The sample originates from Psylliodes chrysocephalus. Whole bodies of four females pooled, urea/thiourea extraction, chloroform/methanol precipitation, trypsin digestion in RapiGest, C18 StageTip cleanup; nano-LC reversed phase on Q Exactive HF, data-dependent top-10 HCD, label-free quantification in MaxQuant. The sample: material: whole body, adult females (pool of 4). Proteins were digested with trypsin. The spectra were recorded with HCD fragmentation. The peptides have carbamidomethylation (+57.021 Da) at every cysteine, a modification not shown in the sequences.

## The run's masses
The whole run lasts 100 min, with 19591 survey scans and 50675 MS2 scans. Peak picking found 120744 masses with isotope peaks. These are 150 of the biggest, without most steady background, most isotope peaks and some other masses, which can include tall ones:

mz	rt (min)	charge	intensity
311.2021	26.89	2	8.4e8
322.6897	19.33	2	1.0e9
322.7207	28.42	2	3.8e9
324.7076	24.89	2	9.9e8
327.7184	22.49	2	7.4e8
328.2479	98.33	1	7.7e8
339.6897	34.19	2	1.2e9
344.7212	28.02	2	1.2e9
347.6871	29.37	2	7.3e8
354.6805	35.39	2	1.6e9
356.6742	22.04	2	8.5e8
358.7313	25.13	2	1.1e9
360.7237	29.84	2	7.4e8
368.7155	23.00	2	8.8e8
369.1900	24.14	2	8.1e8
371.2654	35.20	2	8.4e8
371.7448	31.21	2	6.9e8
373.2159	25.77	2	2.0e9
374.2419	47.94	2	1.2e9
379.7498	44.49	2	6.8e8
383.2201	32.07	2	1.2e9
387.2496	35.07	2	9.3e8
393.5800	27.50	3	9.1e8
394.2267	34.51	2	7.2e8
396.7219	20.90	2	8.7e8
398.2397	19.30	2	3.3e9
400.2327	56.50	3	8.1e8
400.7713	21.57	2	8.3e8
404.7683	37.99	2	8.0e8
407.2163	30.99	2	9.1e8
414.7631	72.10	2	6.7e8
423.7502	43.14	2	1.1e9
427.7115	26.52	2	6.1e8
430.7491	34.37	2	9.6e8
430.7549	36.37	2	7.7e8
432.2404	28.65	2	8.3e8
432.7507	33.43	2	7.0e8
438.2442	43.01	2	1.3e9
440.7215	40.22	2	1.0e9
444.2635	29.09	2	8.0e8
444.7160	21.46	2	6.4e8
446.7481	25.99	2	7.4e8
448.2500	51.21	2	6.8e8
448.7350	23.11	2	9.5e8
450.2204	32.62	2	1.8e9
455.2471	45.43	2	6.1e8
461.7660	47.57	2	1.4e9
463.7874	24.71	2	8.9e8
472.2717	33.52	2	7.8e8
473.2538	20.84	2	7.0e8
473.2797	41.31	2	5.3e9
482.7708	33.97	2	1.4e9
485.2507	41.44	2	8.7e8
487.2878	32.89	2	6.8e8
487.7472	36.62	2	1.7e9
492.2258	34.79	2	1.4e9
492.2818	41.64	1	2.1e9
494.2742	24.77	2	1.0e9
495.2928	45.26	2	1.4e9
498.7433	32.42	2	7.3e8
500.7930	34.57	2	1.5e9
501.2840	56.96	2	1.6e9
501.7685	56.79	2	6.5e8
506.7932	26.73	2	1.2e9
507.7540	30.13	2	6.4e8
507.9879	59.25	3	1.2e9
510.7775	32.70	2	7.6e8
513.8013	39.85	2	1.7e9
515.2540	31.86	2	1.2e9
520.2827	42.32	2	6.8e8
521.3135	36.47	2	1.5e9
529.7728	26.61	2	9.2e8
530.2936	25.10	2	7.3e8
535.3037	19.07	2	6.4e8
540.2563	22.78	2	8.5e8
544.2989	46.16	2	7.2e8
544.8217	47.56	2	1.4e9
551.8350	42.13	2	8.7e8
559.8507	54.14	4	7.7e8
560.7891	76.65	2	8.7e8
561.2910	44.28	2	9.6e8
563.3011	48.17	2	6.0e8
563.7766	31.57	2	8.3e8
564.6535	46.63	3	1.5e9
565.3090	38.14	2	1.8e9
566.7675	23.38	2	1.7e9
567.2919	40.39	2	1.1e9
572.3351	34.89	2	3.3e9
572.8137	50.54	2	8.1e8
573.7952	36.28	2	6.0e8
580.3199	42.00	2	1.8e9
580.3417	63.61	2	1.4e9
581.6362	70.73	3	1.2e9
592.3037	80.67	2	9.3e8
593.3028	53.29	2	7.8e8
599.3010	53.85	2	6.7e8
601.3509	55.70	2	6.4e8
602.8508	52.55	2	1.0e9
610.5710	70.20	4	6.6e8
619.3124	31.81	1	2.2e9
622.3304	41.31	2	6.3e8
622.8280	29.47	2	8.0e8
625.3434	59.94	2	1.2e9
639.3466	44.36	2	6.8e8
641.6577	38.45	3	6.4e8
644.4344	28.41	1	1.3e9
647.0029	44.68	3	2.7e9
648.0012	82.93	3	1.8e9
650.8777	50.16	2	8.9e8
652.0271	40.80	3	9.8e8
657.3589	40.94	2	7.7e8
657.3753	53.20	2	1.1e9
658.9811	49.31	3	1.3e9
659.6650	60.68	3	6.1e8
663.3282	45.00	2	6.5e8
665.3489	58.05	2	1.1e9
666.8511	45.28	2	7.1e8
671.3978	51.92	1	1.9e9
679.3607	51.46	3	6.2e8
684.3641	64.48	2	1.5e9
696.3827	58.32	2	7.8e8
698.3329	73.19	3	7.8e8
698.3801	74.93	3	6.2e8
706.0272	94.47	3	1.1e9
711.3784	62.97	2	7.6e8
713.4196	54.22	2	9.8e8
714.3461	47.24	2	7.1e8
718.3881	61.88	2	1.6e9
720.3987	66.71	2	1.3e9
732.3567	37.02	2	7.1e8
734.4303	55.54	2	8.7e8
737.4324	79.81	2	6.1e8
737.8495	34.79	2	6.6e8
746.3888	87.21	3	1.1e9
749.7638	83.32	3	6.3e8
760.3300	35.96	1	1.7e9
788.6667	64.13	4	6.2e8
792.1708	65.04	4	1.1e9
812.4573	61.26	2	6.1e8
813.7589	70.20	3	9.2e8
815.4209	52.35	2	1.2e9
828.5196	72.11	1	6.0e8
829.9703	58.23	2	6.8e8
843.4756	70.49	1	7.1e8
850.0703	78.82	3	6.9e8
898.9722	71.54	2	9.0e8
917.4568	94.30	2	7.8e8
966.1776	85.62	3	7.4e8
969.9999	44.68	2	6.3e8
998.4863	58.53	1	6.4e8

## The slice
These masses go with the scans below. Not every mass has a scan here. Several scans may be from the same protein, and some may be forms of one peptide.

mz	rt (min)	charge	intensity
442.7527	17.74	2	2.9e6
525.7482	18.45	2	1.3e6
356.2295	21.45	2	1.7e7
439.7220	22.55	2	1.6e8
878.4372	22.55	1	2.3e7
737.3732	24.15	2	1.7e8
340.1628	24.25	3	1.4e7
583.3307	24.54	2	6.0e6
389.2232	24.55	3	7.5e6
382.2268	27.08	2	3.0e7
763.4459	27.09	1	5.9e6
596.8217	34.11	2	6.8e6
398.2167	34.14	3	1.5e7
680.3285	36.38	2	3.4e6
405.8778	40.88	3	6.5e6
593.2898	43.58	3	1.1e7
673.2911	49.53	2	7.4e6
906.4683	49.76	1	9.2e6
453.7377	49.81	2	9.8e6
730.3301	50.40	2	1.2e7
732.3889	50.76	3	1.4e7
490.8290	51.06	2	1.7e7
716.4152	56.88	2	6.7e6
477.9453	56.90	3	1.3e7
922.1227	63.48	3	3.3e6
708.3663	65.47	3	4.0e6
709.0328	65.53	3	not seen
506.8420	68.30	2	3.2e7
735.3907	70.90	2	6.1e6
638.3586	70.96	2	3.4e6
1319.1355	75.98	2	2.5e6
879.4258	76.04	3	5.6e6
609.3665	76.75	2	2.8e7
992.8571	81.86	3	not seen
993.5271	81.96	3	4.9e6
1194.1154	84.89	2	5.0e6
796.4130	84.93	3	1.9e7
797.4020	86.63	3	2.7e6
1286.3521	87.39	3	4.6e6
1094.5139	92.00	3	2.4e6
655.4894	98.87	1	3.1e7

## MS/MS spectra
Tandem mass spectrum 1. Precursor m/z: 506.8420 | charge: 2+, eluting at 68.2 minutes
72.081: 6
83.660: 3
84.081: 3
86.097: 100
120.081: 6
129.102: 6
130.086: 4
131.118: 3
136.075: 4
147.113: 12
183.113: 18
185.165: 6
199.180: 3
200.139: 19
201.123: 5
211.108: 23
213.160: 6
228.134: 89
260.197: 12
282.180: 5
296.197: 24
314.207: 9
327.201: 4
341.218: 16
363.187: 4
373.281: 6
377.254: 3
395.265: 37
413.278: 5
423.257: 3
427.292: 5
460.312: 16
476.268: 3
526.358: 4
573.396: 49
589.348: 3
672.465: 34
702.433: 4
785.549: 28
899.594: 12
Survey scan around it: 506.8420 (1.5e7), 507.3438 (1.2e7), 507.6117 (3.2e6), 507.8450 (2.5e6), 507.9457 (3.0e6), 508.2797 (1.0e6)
Labelled peaks: 147.113 y1 +K; 260.197 y2 +L; 373.281 y3 +L; 460.312 y4 +S; 573.396 y5 +L; 672.465 y6 +V; 785.549 y7 +L; 899.594 y8 +N; 228.134 b2 +LN; 341.218 b3 +L; 129.102 y1-H2O; 130.086 y1-NH3; 211.108 b2-NH3; 423.257 b4-NH3; 200.139 a2; 183.113 int LS-H2O; 185.165 int LV-CO; 201.123 int LS; 213.160 int LV; 296.197 int LSL-H2O; 314.207 int LSL; 327.201 int NLV; 413.278 int LVLS; 427.292 int LSLL; 72.081 V immonium; 84.081 K-NH3 immonium; 86.097 L/I immonium
Interpretation: LNLVLSLLK [99%]

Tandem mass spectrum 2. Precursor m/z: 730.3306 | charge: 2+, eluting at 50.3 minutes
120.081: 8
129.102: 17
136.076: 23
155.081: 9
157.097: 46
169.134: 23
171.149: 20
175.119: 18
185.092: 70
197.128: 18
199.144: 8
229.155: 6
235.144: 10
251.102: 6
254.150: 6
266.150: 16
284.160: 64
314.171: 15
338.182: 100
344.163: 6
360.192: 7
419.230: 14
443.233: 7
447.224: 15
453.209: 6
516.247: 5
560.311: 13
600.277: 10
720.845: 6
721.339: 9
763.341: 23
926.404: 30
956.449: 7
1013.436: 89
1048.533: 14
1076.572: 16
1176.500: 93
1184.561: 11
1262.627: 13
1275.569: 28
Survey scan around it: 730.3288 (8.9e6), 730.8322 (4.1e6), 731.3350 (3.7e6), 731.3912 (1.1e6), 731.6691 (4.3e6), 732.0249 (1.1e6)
Labelled peaks: 175.119 y1 +R; 338.182 y2 +Y; 453.209 y3 +D; 600.277 y4 +F; 763.341 y5 +Y; 926.404 y6 +Y; 1013.436 y7 +S; 1176.500 y8 +Y; 1275.569 y9 +V; 185.092 b2 +SP; 284.160 b3 +V; 447.224 b4 +Y; 266.150 b3-H2O; 516.247 b5-H2O; 157.097 a2; 419.230 a4; 169.134 int PV-CO; 197.128 int PV; 251.102 int YS; 360.192 int PVY; 120.081 F immonium; 136.076 Y immonium
Interpretation: SPVYSYYFDYR [99%]

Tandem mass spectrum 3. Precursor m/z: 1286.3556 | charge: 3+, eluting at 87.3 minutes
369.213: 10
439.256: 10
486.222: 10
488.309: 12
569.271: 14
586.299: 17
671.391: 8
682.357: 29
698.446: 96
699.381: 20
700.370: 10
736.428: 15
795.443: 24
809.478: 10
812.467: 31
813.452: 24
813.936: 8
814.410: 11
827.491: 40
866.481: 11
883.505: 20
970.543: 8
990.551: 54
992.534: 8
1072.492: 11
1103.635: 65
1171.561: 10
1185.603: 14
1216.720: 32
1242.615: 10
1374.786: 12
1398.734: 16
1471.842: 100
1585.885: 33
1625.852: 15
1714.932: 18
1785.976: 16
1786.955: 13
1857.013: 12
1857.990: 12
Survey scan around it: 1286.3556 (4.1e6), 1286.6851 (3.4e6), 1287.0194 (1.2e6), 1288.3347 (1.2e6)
Labelled peaks: none
Interpretation: no confident match

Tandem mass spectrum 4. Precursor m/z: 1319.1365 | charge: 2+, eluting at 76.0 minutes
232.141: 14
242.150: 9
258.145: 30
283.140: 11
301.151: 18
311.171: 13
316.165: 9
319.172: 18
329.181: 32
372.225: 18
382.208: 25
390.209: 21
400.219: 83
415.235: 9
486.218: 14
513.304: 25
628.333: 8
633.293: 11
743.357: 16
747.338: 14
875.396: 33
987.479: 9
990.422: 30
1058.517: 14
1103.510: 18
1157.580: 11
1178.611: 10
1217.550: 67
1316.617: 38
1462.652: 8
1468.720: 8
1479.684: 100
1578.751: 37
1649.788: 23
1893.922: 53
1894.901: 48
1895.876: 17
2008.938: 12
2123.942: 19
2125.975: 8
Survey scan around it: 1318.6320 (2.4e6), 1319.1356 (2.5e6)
Labelled peaks: 232.141 y2 +GR; 319.172 y3 +S; 390.209 y4 +A; 633.293 y6 +NE; 747.338 y7 +N; 875.396 y8 +Q; 990.422 y9 +D; 1103.510 y10 +L; 1217.550 y11 +N; 1316.617 y12 +V; 1479.684 y13 +Y; 1578.751 y14 +V; 1649.788 y15 +A; 1893.922 y17 +PF; 2008.938 y18 +D; 258.145 b3 +SAV; 329.181 b4 +A; 400.219 b5 +A; 513.304 b6 +I; 628.333 b7 +D; 743.357 b8 +D; 987.479 b10 +PF; 1058.517 b11 +A; 1157.580 b12 +V; 1462.652 y13-NH3; 311.171 b4-H2O; 382.208 b5-H2O; 372.225 a5; 242.150 int AVA; 316.165 int PFA; 415.235 int PFAV
Interpretation: SAVAAIDDPFAVYVNLDQNNEASGR as its M+1 isotope [99%]

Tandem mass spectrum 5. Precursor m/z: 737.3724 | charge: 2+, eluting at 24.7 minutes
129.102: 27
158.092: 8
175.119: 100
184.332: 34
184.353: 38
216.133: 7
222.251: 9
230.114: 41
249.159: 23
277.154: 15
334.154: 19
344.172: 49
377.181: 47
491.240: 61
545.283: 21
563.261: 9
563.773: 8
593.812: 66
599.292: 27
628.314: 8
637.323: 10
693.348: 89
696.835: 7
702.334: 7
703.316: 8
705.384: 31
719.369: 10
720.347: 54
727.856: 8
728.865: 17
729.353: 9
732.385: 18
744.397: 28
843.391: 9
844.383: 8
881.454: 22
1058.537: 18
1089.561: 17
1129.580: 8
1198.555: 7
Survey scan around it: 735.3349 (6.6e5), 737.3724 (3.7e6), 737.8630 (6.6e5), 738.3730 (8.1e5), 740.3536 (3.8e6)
Labelled peaks: none
Interpretation: no reliable match

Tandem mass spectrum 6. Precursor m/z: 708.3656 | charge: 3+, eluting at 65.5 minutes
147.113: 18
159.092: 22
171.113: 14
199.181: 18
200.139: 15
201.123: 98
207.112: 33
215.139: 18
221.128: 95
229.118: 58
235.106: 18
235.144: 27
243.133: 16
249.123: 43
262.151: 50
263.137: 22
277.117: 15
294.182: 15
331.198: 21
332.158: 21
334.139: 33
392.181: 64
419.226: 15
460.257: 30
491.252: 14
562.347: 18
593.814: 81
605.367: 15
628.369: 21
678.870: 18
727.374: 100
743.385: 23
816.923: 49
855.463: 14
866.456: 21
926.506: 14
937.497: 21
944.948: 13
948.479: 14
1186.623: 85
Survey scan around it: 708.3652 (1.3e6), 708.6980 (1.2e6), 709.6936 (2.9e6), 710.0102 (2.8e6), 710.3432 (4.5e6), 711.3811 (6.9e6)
Labelled peaks: 262.151 y2 +SR; 727.374 y7; 855.463 y8 +K; 926.506 y9 +A; 1186.623 y11 +PY; 593.814 y11^2+; 678.870 y13^2+ +GI; 743.385 y14^2+ +E; 816.923 y15^2+ +F; 866.456 y16^2+ +V; 229.118 b2 +DI; 392.181 b3 +Y; 491.252 b4 +V; 201.123 a2; 171.113 int GI; 200.139 int AK; 207.112 int YA-CO; 235.106 int YA; 235.144 int YV-CO; 249.123 int FE-CO; 263.137 int YV; 277.117 int FE; 294.182 int PPV; 332.158 int PYA; 334.139 int FEG; 460.257 int PYAK
Interpretation: DIYVFEGIPYAKPPVGDSR [99%]

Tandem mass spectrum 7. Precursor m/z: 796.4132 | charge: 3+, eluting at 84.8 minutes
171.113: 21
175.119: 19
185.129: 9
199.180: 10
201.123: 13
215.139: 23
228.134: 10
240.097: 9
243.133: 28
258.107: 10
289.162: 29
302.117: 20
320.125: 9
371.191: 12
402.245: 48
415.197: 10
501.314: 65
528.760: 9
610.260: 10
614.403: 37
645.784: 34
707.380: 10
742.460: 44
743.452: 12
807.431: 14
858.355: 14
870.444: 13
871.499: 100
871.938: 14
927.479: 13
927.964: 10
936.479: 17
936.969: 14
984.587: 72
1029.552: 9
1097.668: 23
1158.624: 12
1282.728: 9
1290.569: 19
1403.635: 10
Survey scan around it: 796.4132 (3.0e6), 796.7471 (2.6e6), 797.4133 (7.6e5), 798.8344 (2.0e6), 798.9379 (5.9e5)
Labelled peaks: 175.119 y1 +R; 289.162 y2 +N; 402.245 y3 +I; 501.314 y4 +V; 614.403 y5 +I; 742.460 y6 +Q; 871.499 y7 +E; 984.587 y8 +I; 1097.668 y9 +L; 1282.728 y11 +NA; 320.125 b3 +MST; 1290.569 b13; 1403.635 b14 +L; 302.117 b3-H2O; 415.197 b4-H2O; 171.113 int GL; 185.129 int AL; 215.139 int TI; 228.134 int LN; 240.097 int EQ-H2O; 243.133 int IE; 258.107 int EQ; 371.191 int IEQ
Interpretation: MSTIDGDNTGLNALIEQIVINR [99%]

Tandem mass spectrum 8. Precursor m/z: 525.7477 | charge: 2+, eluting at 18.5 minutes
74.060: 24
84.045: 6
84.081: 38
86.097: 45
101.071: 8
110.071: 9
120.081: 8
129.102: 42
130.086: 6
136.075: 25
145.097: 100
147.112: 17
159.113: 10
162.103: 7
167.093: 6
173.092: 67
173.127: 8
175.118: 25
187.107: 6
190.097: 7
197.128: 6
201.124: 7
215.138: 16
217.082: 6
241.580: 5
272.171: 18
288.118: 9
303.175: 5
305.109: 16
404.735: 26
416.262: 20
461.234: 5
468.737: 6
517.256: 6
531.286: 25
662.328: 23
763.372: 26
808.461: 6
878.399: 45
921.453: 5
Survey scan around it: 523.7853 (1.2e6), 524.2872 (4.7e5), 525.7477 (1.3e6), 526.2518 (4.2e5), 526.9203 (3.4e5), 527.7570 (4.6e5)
Labelled peaks: 175.118 y1 +R; 303.175 y2 +Q; 416.262 y3 +I; 531.286 y4 +D; 662.328 y5 +M; 763.372 y6 +T; 878.399 y7 +D; 173.092 b2 +TA; 288.118 b3 +D; 74.060 a1; 145.097 a2; 217.082 int DT; 84.045 Q-NH3 immonium; 86.097 L/I immonium; 101.071 Q immonium
Interpretation: TADTMDIQR [99%]

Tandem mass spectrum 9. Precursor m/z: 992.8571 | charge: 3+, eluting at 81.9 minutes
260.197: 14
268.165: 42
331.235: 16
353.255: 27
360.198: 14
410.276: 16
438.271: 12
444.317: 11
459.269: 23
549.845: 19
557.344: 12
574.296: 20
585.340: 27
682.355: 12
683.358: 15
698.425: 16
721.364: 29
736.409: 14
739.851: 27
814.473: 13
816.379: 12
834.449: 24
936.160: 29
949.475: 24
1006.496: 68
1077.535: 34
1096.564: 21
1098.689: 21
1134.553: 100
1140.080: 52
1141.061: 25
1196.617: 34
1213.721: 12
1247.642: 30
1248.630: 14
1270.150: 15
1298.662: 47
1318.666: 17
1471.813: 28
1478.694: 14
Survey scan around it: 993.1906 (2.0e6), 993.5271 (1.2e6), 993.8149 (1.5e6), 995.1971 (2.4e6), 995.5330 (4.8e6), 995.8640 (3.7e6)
Labelled peaks: 260.197 y2 +LK; 331.235 y3 +A; 444.317 y4 +L; 1098.689 y10; 549.845 y10^2+; 1213.721 y11 +N[+0.9840]; 1471.813 y14 +SGN; 736.409 y14^2+; 1096.564 y20^2+; 1140.080 y21^2+ +S; 1196.617 y22^2+ +L; 1270.150 y23^2+ +F; 1298.662 y24^2+ +G; 936.160 y26^3+ +PL; 268.165 b3 +LGP; 438.271 b5 +LG; 585.340 b6 +F; 698.425 b7 +L; 410.276 a5; 557.344 a6
Interpretation: LGPLGFLSTEDEFVSGNN[+0.9840]GIKDQILALK [90%]

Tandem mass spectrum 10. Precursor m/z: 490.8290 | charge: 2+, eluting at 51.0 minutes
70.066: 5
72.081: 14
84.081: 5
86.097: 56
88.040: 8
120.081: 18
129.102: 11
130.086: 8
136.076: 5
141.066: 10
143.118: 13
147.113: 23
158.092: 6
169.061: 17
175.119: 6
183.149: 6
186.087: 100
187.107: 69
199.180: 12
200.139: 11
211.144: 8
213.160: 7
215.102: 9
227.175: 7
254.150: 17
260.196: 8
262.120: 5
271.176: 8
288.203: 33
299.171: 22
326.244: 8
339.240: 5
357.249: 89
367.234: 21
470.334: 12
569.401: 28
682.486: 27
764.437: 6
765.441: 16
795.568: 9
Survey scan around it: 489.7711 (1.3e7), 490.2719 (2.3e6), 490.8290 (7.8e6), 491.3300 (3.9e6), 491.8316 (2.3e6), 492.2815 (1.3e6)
Labelled peaks: 147.113 y1 +K; 260.196 y2 +L; 357.249 y3 +P; 470.334 y4 +I; 569.401 y5 +V; 682.486 y6 +I; 795.568 y7 +I; 186.087 b2 +AN; 299.171 b3 +I; 129.102 y1-H2O; 130.086 y1-NH3; 339.240 y3-H2O; 169.061 b2-NH3; 158.092 a2; 271.176 a3; 183.149 int IP-CO; 199.180 int II-CO; 211.144 int IP; 213.160 int IV; 227.175 int II; 326.244 int IIV; 70.066 P immonium; 72.081 V immonium; 84.081 K-NH3 immonium; 86.097 L/I immonium
Interpretation: ANIIVIPLK [99%]

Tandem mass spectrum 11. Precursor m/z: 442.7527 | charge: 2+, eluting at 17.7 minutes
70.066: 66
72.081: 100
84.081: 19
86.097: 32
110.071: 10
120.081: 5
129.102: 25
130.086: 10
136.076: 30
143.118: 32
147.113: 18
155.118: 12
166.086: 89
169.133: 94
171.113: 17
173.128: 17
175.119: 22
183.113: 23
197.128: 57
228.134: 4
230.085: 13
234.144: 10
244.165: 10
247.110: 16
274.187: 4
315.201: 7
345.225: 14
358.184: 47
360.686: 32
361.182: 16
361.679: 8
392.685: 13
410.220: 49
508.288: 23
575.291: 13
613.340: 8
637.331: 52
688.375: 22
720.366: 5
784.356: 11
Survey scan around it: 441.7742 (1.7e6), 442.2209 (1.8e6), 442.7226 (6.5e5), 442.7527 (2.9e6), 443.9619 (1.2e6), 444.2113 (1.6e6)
Labelled peaks: 147.113 y1 +K; 234.144 y2 +S; 575.291 y5 +FGH; 688.375 y6 +I; 197.128 b2 +PV; 129.102 y1-H2O; 130.086 y1-NH3; 169.133 a2; 70.066 P immonium; 72.081 V immonium; 84.081 K-NH3 immonium; 86.097 L/I immonium; 110.071 H immonium; 120.081 F immonium
Interpretation: PVIFGHSK [90%]

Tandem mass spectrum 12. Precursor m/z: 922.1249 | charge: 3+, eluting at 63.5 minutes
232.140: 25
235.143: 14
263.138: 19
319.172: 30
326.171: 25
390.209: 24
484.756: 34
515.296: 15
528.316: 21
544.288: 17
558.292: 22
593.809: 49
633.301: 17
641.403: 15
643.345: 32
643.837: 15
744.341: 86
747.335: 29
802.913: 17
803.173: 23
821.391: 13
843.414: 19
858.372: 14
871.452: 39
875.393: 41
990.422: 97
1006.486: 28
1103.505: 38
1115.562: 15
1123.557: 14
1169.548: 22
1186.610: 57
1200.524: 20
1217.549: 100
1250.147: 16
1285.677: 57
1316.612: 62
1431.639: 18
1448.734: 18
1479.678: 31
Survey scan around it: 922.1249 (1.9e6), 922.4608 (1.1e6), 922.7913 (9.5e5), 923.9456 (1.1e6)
Labelled peaks: 232.140 y2 +GR; 319.172 y3 +S; 390.209 y4 +A; 633.301 y6 +NE; 747.335 y7 +N; 875.393 y8 +Q; 990.422 y9 +D; 1103.505 y10 +L; 1217.549 y11 +N; 1316.612 y12 +V; 1479.678 y13 +Y; 528.316 b6; 641.403 b7 +I; 871.452 b9 +DD; 484.756 b10^2+ +P; 1115.562 b11 +F; 558.292 b11^2+; 1186.610 b12 +A; 593.809 b12^2+; 1285.677 b13 +V; 643.345 b13^2+; 1448.734 b14 +Y; 1123.557 b21^2+; 858.372 y8-NH3; 1200.524 y11-NH3; 235.143 int VY-CO; 263.138 int VY
Interpretation: KSAVAAIDDPFAVYVNLDQNNEASGR [99%]

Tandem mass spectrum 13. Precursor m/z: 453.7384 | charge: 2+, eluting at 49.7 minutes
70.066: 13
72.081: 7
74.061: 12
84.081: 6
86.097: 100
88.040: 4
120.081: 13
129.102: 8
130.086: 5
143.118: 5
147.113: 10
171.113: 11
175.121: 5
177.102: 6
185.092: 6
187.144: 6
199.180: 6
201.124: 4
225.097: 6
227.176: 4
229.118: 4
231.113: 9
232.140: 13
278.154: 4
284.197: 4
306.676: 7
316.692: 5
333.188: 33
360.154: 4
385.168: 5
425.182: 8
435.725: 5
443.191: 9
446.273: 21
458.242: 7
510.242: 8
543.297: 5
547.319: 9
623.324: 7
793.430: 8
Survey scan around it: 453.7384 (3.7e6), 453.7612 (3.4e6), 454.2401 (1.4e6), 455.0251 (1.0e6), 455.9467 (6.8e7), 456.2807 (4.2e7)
Labelled peaks: 175.121 y1 +R; 232.140 y2 +G; 333.188 y3 +T; 446.273 y4 +L; 547.319 y5 +T; 360.154 b3 +[-17.0265]-QFT; 443.191 b4-H2O; 231.113 a2; 74.061 T immonium; 86.097 L/I immonium; 120.081 F immonium
Interpretation: [-17.0265]-QFTTLTGR [99%]

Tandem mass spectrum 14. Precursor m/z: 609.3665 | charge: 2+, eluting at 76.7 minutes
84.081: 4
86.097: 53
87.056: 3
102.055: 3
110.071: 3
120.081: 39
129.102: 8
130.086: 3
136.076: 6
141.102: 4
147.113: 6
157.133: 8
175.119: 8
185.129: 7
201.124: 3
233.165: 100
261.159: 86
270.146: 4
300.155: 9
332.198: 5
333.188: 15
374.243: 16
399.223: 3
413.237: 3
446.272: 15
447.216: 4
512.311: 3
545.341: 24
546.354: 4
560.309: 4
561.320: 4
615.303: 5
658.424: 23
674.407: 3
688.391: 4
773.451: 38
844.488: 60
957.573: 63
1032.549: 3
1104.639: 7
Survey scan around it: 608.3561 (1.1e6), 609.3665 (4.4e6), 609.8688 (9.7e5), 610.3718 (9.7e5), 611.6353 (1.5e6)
Labelled peaks: 175.119 y1 +R; 333.188 y3 +GT; 446.272 y4 +L; 545.341 y5 +V; 658.424 y6 +I; 773.451 y7 +D; 844.488 y8 +A; 957.573 y9 +L; 1104.639 y10 +F; 261.159 b2 +LF; 374.243 b3 +L; 560.309 b5 +AD; 233.165 a2; 157.133 int LA-CO; 185.129 int LA; 300.155 int LAD; 332.198 int FLA; 399.223 int ADIV; 413.237 int LADI; 86.097 L/I immonium; 120.081 F immonium
Interpretation: LFLADIVLGTR [99%]

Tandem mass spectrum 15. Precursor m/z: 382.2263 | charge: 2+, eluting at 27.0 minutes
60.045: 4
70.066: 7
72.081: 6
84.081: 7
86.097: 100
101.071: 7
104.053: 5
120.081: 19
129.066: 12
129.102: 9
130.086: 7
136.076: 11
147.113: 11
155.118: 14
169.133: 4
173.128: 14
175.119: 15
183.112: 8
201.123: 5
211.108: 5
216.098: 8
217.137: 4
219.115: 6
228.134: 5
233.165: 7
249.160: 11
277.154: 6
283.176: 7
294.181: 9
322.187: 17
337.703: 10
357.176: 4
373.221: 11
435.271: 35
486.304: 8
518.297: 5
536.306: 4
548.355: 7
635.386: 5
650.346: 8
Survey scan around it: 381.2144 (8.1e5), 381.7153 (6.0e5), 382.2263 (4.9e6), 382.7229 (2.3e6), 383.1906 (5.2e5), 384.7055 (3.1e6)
Labelled peaks: 175.119 y1 +R; 322.187 y2 +F; 435.271 y3 +I; 548.355 y4 +I; 635.386 y5 +S; 129.066 b2 +AG; 216.098 b3 +S; 337.703 y6-H2O^2+; 101.071 a2; 373.221 precursor-H2O^2+; 173.128 int SI-CO; 183.112 int SI-H2O; 201.123 int SI; 60.045 S immonium; 86.097 L/I immonium; 120.081 F immonium
Interpretation: AGSIIFR [99%]

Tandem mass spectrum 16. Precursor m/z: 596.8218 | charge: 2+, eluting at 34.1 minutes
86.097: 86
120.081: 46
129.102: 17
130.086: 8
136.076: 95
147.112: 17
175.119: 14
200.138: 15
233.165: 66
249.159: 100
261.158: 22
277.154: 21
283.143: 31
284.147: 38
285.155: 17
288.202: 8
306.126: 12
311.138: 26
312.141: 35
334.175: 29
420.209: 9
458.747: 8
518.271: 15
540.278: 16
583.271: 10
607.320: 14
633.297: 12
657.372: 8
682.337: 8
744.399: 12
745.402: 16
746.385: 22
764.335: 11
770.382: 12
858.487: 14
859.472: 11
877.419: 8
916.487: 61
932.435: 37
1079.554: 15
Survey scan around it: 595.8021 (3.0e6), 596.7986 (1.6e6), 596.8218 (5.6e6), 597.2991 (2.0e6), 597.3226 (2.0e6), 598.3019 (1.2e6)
Labelled peaks: 147.112 y1 +K; 518.271 y4 +HAY; 633.297 y5 +D; 746.385 y6 +L; 859.472 y7 +L; 916.487 y8 +G; 458.747 y8^2+; 1079.554 y9 +Y; 540.278 y9^2+; 277.154 b2 +LY; 334.175 b3 +G; 129.102 y1-H2O; 130.086 y1-NH3; 249.159 a2; 86.097 L/I immonium; 136.076 Y immonium
Interpretation: LYGLLDHAYK [99%]
Likely interfering peptide: FISYVYSDAK [z=2] - 261.158 b2; 420.209 y4; 583.271 y5; 682.337 y6; 932.435 y8

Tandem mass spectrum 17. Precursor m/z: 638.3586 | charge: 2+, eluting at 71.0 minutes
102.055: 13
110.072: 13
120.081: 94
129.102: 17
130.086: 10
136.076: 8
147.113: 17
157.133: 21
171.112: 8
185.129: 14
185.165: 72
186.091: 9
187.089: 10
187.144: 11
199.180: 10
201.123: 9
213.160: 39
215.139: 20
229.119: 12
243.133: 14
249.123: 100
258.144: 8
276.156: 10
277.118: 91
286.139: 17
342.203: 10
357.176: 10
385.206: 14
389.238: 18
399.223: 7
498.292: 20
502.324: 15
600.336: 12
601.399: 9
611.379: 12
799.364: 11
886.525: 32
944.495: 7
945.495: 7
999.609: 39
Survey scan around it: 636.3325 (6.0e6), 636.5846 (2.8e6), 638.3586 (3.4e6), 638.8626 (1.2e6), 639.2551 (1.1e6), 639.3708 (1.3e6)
Labelled peaks: 147.113 y1 +K; 276.156 y2 +E; 389.238 y3 +I; 502.324 y4 +I; 886.525 y8; 999.609 y9 +L; 277.118 b2 +FE; 129.102 y1-H2O; 130.086 y1-NH3; 258.144 y2-H2O; 249.123 a2; 171.112 int LG; 185.165 int IV-CO; 201.123 int DI-CO; 213.160 int IV; 215.139 int EL-CO; 229.119 int DI; 243.133 int EL; 286.139 int LGD; 385.206 int GDIV; 399.223 int LGDI; 102.055 E immonium; 120.081 F immonium
Interpretation: FELGDIVIIEK [90%]

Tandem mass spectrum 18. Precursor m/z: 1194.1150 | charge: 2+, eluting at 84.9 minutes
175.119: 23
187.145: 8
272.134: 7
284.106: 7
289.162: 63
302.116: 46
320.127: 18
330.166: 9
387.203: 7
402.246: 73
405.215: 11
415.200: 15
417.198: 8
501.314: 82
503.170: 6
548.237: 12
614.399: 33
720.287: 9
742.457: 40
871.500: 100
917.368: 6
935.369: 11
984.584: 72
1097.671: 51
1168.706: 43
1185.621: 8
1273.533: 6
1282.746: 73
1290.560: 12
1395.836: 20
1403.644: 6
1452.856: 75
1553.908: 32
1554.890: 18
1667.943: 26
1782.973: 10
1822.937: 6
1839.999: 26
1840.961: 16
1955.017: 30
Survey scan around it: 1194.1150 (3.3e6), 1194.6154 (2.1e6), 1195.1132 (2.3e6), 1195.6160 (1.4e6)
Same neutral mass as scan 7, in a different charge state and at about the same time. Shared peaks include scan 7's y3, y4, y5, y6, y7, y8, y9 and y11.
Labelled peaks: 175.119 y1 +R; 289.162 y2 +N; 402.246 y3 +I; 501.314 y4 +V; 614.399 y5 +I; 742.457 y6 +Q; 871.500 y7 +E; 984.584 y8 +I; 1097.671 y9 +L; 1168.706 y10 +A; 1282.746 y11 +N; 1395.836 y12 +L; 1452.856 y13 +G; 1553.908 y14 +T; 1667.943 y15 +N; 1782.973 y16 +D; 1839.999 y17 +G; 1955.017 y18 +D; 320.127 b3 +MST; 548.237 b5 +ID; 720.287 b7 +GD; 935.369 b9 +NT; 1290.560 b13; 1403.644 b14 +L; 272.134 y2-NH3; 302.116 b3-H2O; 415.200 b4-H2O; 917.368 b9-H2O; 1273.533 b13-NH3; 330.166 int TID; 417.198 int STID
Interpretation: MSTIDGDNTGLNALIEQIVINR [99%]

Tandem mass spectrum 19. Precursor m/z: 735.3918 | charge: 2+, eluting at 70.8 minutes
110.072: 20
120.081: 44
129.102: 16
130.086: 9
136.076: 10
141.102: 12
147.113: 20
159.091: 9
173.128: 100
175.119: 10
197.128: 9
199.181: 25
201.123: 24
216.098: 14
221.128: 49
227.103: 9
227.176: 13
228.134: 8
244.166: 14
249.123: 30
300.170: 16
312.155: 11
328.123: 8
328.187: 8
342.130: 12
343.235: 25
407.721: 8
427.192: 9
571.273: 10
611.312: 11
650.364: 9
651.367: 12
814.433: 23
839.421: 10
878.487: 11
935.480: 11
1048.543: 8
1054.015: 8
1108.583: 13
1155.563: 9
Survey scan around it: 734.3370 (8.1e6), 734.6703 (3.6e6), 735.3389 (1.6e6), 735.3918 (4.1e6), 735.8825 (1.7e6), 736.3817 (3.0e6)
Labelled peaks: 147.113 y1 +K; 651.367 y5; 1108.583 y9; 249.123 b2 +TF; 129.102 y1-H2O; 130.086 y1-NH3; 221.128 a2; 120.081 F immonium; 136.076 Y immonium
Interpretation: TFLNTIEYLDLK [60%]

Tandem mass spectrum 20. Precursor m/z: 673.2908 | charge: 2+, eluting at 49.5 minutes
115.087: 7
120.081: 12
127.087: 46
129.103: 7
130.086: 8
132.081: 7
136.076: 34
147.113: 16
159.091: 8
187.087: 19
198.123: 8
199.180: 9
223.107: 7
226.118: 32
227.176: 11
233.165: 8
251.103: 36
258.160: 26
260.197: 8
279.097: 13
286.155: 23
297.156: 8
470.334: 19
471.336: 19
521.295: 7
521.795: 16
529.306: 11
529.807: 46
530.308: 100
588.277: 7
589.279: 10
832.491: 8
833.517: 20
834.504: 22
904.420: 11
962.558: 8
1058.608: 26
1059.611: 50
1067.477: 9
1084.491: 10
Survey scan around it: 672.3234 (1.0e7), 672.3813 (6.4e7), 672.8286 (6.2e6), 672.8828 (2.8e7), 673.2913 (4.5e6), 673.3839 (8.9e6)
Labelled peaks: 147.113 y1 +K; 904.420 y7; 1067.477 y8 +Y; 279.097 b2 +DY; 129.103 y1-H2O; 130.086 y1-NH3; 251.103 a2; 136.076 Y immonium; 159.091 W immonium
Interpretation: DYYASWYSYK [90%]

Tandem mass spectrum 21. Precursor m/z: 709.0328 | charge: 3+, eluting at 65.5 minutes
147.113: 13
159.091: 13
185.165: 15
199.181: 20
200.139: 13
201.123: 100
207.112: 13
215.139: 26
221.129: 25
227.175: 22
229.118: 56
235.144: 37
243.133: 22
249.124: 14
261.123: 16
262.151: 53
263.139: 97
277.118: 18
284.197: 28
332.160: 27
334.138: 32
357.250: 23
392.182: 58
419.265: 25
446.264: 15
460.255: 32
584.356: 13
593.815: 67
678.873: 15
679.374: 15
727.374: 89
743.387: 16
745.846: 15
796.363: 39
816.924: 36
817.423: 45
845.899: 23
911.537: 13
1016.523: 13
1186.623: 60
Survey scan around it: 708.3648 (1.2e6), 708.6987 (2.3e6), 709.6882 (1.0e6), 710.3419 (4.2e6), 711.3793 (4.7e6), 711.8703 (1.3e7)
Labelled peaks: 262.151 y2 +SR; 727.374 y7; 1186.623 y11; 593.815 y11^2+; 678.873 y13^2+ +GI; 743.387 y14^2+ +E; 816.924 y15^2+ +F; 229.118 b2 +DI; 392.182 b3 +Y; 201.123 a2; 200.139 int AK; 235.144 int YV-CO; 249.124 int FE-CO; 261.123 int PY; 263.139 int YV; 277.118 int FE; 332.160 int PYA; 334.138 int FEG; 460.255 int PYAK; 679.374 y13^2+ 13C; 817.423 y15^2+ 13C
Interpretation: DIYVFEGIPYAKPPVGDSR as its M+2 isotope [90%]

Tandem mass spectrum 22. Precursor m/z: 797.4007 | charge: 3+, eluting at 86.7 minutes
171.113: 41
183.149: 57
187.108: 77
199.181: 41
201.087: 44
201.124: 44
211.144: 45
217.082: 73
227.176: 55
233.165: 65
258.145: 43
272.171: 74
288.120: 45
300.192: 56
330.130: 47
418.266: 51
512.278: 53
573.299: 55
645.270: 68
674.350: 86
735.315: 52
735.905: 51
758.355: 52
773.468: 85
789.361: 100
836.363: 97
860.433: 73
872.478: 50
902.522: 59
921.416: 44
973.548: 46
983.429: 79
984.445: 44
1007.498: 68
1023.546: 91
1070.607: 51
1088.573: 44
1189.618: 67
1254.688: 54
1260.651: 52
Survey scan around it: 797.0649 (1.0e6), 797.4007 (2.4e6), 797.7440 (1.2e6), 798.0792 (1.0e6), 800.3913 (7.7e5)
Labelled peaks: 735.315 y6; 836.363 y7 +T; 983.429 y8 +F; 187.108 b2 +SV; 300.192 b3 +L; 258.145 y2-NH3
Interpretation: SVLASVSPYLFELFTTDEDQK as its M+1 isotope [90%]

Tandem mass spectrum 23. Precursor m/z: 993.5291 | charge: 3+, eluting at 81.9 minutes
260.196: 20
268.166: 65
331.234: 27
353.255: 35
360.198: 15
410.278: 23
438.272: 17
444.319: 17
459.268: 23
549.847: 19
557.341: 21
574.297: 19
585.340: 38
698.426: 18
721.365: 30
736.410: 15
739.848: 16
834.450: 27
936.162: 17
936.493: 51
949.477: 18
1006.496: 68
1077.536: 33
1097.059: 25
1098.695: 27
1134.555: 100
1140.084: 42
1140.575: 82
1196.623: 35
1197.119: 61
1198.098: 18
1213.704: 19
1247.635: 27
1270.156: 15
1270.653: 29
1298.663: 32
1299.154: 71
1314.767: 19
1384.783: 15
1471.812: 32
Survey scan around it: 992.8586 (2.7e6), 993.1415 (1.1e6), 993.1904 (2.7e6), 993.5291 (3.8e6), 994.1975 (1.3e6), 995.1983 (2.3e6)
Labelled peaks: 260.196 y2 +LK; 331.234 y3 +A; 444.319 y4 +L; 1098.695 y10; 549.847 y10^2+; 1384.783 y13 +GNN[+0.9840]; 1471.812 y14 +S; 736.410 y14^2+; 1140.084 y21^2+; 1196.623 y22^2+ +L; 1270.156 y23^2+ +F; 1298.663 y24^2+ +G; 936.162 y26^3+ +PL; 268.166 b3 +LGP; 438.272 b5 +LG; 585.340 b6 +F; 698.426 b7 +L; 410.278 a5; 557.341 a6; 936.493 y26^3+ 13C; 1197.119 y22^2+ 13C; 1270.653 y23^2+ 13C; 1299.154 y24^2+ 13C
Interpretation: LGPLGFLSTEDEFVSGNN[+0.9840]GIKDQILALK as its M+2 isotope [85%]

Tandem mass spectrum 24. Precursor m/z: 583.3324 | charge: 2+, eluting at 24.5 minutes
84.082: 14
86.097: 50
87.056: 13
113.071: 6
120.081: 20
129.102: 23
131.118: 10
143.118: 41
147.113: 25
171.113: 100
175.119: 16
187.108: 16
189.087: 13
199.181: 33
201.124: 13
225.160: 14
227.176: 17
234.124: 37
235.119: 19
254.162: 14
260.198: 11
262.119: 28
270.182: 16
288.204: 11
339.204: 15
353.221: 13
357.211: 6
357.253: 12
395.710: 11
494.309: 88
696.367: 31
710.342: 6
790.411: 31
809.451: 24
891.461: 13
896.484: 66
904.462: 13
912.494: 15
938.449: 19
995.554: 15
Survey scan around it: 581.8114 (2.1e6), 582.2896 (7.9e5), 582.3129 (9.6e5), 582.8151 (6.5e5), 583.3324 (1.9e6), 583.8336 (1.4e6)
Labelled peaks: 147.113 y1 +K; 260.198 y2 +I; 494.309 y4 +PH; 696.367 y6 +SD; 809.451 y7 +I; 896.484 y8 +S; 995.554 y9 +V; 171.113 b2 +VA; 270.182 b3 +V; 357.211 b4 +S; 129.102 y1-H2O; 339.204 b4-H2O; 143.118 a2; 187.108 int VS; 201.124 int SI; 235.119 int PH; 84.082 K-NH3 immonium; 86.097 L/I immonium
Interpretation: VAVSISDPHIK [99%]

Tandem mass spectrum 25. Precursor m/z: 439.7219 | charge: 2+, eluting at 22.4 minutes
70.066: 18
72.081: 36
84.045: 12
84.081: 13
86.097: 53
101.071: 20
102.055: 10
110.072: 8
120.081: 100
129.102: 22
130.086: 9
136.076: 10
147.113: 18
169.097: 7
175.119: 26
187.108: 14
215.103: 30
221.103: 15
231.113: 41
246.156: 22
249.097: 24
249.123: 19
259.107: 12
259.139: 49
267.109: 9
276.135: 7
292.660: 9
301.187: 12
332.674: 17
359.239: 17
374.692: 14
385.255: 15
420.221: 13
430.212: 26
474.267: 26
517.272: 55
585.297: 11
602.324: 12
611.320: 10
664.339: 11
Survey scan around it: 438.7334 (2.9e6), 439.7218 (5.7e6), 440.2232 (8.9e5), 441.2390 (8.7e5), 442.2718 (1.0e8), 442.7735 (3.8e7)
Labelled peaks: 175.119 y1 +R; 420.221 y4 +GST; 517.272 y5 +P; 259.139 y5^2+; 664.339 y6 +F; 332.674 y6^2+; 215.103 b2 +VD; 187.108 a2; 70.066 P immonium; 72.081 V immonium; 120.081 F immonium
Interpretation: VDFPGSTR [95%]

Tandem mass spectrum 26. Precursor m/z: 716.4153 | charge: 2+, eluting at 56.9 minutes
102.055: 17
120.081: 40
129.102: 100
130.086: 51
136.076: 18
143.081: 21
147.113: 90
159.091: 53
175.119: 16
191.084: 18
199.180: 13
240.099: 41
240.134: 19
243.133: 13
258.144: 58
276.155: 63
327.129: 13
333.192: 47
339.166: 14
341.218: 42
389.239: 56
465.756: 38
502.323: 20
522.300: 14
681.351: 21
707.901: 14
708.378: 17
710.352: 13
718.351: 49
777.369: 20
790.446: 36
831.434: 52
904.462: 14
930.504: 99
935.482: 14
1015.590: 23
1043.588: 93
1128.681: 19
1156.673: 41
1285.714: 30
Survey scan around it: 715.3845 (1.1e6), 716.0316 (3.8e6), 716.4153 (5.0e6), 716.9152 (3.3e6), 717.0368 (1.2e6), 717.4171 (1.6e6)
Against scan 17, the neutral mass is about 156.11 Da heavier. The peaks in common include that scan's y1, y2, y3 and y4.
Labelled peaks: 147.113 y1 +K; 276.155 y2 +E; 389.239 y3 +I; 502.323 y4 +I; 718.351 b6; 831.434 b7 +I; 930.504 b8 +V; 465.756 b8^2+; 1043.588 b9 +I; 522.300 b9^2+; 1156.673 b10 +I; 1285.714 b11 +E; 129.102 y1-H2O; 130.086 y1-NH3; 258.144 y2-H2O; 1015.590 a9; 1128.681 a10; 707.901 precursor-NH3^2+; 243.133 int EL; 102.055 E immonium; 120.081 F immonium
Interpretation: RFELGDIVIIEK [99%]

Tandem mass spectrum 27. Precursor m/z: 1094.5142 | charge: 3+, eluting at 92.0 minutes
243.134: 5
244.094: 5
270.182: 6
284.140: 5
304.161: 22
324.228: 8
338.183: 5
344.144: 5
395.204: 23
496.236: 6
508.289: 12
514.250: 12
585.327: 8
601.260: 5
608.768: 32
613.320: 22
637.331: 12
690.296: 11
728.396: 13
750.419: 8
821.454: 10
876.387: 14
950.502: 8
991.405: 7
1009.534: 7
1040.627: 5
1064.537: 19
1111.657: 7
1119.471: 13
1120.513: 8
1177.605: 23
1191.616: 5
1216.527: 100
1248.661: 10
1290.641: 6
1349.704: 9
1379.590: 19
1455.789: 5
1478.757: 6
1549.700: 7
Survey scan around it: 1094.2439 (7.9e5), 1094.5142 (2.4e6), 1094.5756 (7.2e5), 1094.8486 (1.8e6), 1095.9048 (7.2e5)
Labelled peaks: 304.161 y2 +ER; 876.387 y6; 991.405 y7 +D; 1119.471 y9 +GA; 1216.527 y10 +P; 608.768 y10^2+; 1379.590 y11 +Y; 690.296 y11^2+; 1549.700 y13 +GL; 270.182 b3 +GLV; 514.250 b5 +ED; 613.320 b6 +V; 1009.534 b9 +PWI; 496.236 b5-H2O; 585.327 a6; 244.094 int GAD; 284.140 int PW; 344.144 int VED
Interpretation: GLVEDVPWITSFTSAEGLYPGADFYFDER [90%]

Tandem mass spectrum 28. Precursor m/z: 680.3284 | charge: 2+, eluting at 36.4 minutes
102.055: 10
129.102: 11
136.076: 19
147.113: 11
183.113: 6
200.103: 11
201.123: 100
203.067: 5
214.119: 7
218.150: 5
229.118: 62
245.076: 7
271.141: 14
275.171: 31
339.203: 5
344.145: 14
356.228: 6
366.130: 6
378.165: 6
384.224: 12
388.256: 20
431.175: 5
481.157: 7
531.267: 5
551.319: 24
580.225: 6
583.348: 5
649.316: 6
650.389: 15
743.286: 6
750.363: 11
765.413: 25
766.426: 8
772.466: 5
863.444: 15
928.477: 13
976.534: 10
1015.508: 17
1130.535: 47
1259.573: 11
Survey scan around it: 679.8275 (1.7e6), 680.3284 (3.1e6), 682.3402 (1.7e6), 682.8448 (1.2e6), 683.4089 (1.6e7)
Labelled peaks: 147.113 y1 +K; 218.150 y2 +A; 275.171 y3 +G; 388.256 y4 +I; 551.319 y5 +Y; 650.389 y6 +V; 765.413 y7 +D; 928.477 y8 +Y; 1015.508 y9 +S; 1130.535 y10 +D; 1259.573 y11 +E; 229.118 b2 +VE; 344.145 b3 +D; 431.175 b4 +S; 129.102 y1-H2O; 201.123 a2; 203.067 int DS; 245.076 int ED; 366.130 int DSY; 378.165 int YDV; 481.157 int DSYD; 102.055 E immonium; 136.076 Y immonium
Interpretation: VEDSYDVYIGAK as its M+1 isotope [99%]

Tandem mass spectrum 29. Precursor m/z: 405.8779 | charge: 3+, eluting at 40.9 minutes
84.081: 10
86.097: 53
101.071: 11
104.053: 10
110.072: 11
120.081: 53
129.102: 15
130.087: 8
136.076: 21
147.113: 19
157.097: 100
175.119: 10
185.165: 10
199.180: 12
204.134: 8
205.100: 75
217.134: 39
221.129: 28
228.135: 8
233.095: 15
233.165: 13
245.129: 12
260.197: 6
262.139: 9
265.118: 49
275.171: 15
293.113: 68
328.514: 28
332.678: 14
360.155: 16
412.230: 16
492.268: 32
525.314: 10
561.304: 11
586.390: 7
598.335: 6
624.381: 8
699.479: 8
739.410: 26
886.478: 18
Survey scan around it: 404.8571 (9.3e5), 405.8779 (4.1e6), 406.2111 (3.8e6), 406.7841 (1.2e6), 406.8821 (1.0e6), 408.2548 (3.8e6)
Labelled peaks: 147.113 y1 +K; 204.134 y2 +G; 275.171 y3 +A; 412.230 y4 +H; 525.314 y5 +L; 624.381 y6 +V; 739.410 y7 +D; 886.478 y8 +F; 492.268 y9^2+ +P; 328.514 y9^3+; 233.095 b2 +TM; 129.102 y1-H2O; 130.087 y1-NH3; 205.100 a2; 217.134 int PF-CO; 245.129 int PF; 360.155 int PFD; 84.081 K-NH3 immonium; 86.097 L/I immonium; 104.053 M immonium; 110.072 H immonium; 120.081 F immonium
Interpretation: TMPFDVLHAGK [99%]

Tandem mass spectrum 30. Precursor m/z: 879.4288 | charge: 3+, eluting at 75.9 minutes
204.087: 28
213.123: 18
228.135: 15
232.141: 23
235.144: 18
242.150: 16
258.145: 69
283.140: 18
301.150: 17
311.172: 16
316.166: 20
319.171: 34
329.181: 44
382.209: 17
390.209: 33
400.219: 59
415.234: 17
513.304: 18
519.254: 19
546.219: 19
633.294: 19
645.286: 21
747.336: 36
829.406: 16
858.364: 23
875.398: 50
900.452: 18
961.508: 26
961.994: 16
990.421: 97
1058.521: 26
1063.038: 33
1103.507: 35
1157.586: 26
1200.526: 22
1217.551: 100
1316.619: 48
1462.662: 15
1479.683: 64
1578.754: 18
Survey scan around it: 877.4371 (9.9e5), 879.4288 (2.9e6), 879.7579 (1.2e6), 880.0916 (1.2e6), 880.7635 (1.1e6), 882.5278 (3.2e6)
Relative to scan 12, this peptide measures about 128.09 Da lighter. Recurring here: that scan's y6, y7, y8, y9, y10, y11, y12 and y13. Shifted by that mass: scan 12's b6 to 400.219 (b5 here), b7 to 513.304 (b6 here), b12 to 1058.521 (b11 here), b13 to 1157.586 (b12 here).
Labelled peaks: 232.141 y2 +GR; 319.171 y3 +S; 390.209 y4 +A; 519.254 y5 +E; 633.294 y6 +N; 747.336 y7 +N; 875.398 y8 +Q; 990.421 y9 +D; 1103.507 y10 +L; 1217.551 y11 +N; 1316.619 y12 +V; 1479.683 y13 +Y; 1578.754 y14 +V; 258.145 b3 +SAV; 329.181 b4 +A; 400.219 b5 +A; 513.304 b6 +I; 1058.521 b11; 1157.586 b12 +V; 858.364 y8-NH3; 1200.526 y11-NH3; 1462.662 y13-NH3; 311.172 b4-H2O; 382.209 b5-H2O; 228.135 int NL; 242.150 int AVA; 316.166 int PFA; 415.234 int PFAV
Interpretation: SAVAAIDDPFAVYVNLDQNNEASGR [99%]

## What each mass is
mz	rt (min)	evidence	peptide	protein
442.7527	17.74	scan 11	PVIFGHSK	Glucosidase II subunit alpha (A0A9P0D693)
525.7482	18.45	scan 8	TADTMDIQR	Tumor suppressor candidate 3 (A0A9P0G5Q9)
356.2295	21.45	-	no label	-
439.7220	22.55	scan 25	VDFPGSTR	Glucosidase II subunit alpha (A0A9P0D693)
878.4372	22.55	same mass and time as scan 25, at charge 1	VDFPGSTR	Glucosidase II subunit alpha (A0A9P0D693)
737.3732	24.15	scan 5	no label	-
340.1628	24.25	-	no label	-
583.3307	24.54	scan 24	VAVSISDPHIK	Glucosidase II subunit alpha (A0A9P0D693)
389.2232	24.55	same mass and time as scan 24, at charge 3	VAVSISDPHIK	Glucosidase II subunit alpha (A0A9P0D693)
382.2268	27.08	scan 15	AGSIIFR	Glucosidase II subunit alpha (A0A9P0D693)
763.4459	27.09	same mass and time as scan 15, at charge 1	AGSIIFR	Glucosidase II subunit alpha (A0A9P0D693)
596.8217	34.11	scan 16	LYGLLDHAYK	Glucosidase II subunit alpha (A0A9P0D693)
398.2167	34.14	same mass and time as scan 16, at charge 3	LYGLLDHAYK	Glucosidase II subunit alpha (A0A9P0D693)
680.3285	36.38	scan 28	VEDSYDVYIGAK as its M+1 isotope	Glucosidase II subunit alpha (A0A9P0D693)
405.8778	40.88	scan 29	TMPFDVLHAGK	Glucosidase II subunit alpha (A0A9P0D693)
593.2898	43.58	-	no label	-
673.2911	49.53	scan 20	DYYASWYSYK	Glucosidase II subunit alpha (A0A9P0D693)
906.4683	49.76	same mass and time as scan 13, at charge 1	[-17.0265]-QFTTLTGR	Glucosidase II subunit alpha (A0A9P0D693)
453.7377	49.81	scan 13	[-17.0265]-QFTTLTGR	Glucosidase II subunit alpha (A0A9P0D693)
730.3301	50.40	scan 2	SPVYSYYFDYR	Carboxylic ester hydrolase (A0A9P0CIA8)
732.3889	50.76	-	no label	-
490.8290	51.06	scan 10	ANIIVIPLK	Glucosidase II subunit alpha (A0A9P0D693)
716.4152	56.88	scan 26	RFELGDIVIIEK	Glucosidase II subunit alpha (A0A9P0D693)
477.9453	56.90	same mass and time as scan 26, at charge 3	RFELGDIVIIEK	Glucosidase II subunit alpha (A0A9P0D693)
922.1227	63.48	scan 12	KSAVAAIDDPFAVYVNLDQNNEASGR	Glucosidase II subunit alpha (A0A9P0D693)
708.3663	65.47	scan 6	DIYVFEGIPYAKPPVGDSR	Carboxylic ester hydrolase (A0A9P0CIA8)
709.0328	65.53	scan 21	DIYVFEGIPYAKPPVGDSR as its M+2 isotope	Carboxylic ester hydrolase (A0A9P0CIA8)
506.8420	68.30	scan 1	LNLVLSLLK	Glucosidase II subunit alpha (A0A9P0D693)
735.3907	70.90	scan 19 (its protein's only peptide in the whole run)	TFLNTIEYLDLK (uncertain)	BTB domain-containing protein (A0A9P0G376), if the peptide is right (rests on one peptide)
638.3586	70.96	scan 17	FELGDIVIIEK	Glucosidase II subunit alpha (A0A9P0D693)
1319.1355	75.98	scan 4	SAVAAIDDPFAVYVNLDQNNEASGR as its M+1 isotope	Glucosidase II subunit alpha (A0A9P0D693)
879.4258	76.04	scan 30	SAVAAIDDPFAVYVNLDQNNEASGR	Glucosidase II subunit alpha (A0A9P0D693)
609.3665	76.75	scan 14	LFLADIVLGTR	Carboxylic ester hydrolase (A0A9P0CIA8)
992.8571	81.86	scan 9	LGPLGFLSTEDEFVSGNN[+0.9840]GIKDQILALK	Carboxylic ester hydrolase (A0A9P0CIA8)
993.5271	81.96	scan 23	LGPLGFLSTEDEFVSGNN[+0.9840]GIKDQILALK as its M+2 isotope	Carboxylic ester hydrolase (A0A9P0CIA8)
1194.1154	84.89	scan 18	MSTIDGDNTGLNALIEQIVINR	Glucosidase II subunit alpha (A0A9P0D693)
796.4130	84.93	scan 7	MSTIDGDNTGLNALIEQIVINR	Glucosidase II subunit alpha (A0A9P0D693)
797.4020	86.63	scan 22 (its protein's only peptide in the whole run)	SVLASVSPYLFELFTTDEDQK as its M+1 isotope	BTB domain-containing protein (A0A9P0G376) (rests on one peptide)
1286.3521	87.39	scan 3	no label	-
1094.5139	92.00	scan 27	GLVEDVPWITSFTSAEGLYPGADFYFDER	Carboxylic ester hydrolase (A0A9P0CIA8)
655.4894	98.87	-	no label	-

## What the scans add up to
- Scans 1, 4, 7, 10, 11, 12, 13, 15, 16, 17, 18, 20, 24, 25, 26, 28, 29 and 30: 16 peptides of Glucosidase II subunit alpha (PSYICH_LOCUS11686, A0A9P0D693). These scans cover residues 70-78, 85-93, 108-119, 190-207, 247-254, 307-314, 391-413, 447-456, 485-495, 735-741, 747-772 and 805-826 of its 870 residues.
- Scans 2, 6, 9, 14, 21, 23 and 27: 5 peptides of Carboxylic ester hydrolase (PSYICH_LOCUS2120, A0A9P0CIA8). These scans cover residues 43-61, 157-184, 320-348, 408-418 and 426-436 of its 555 residues.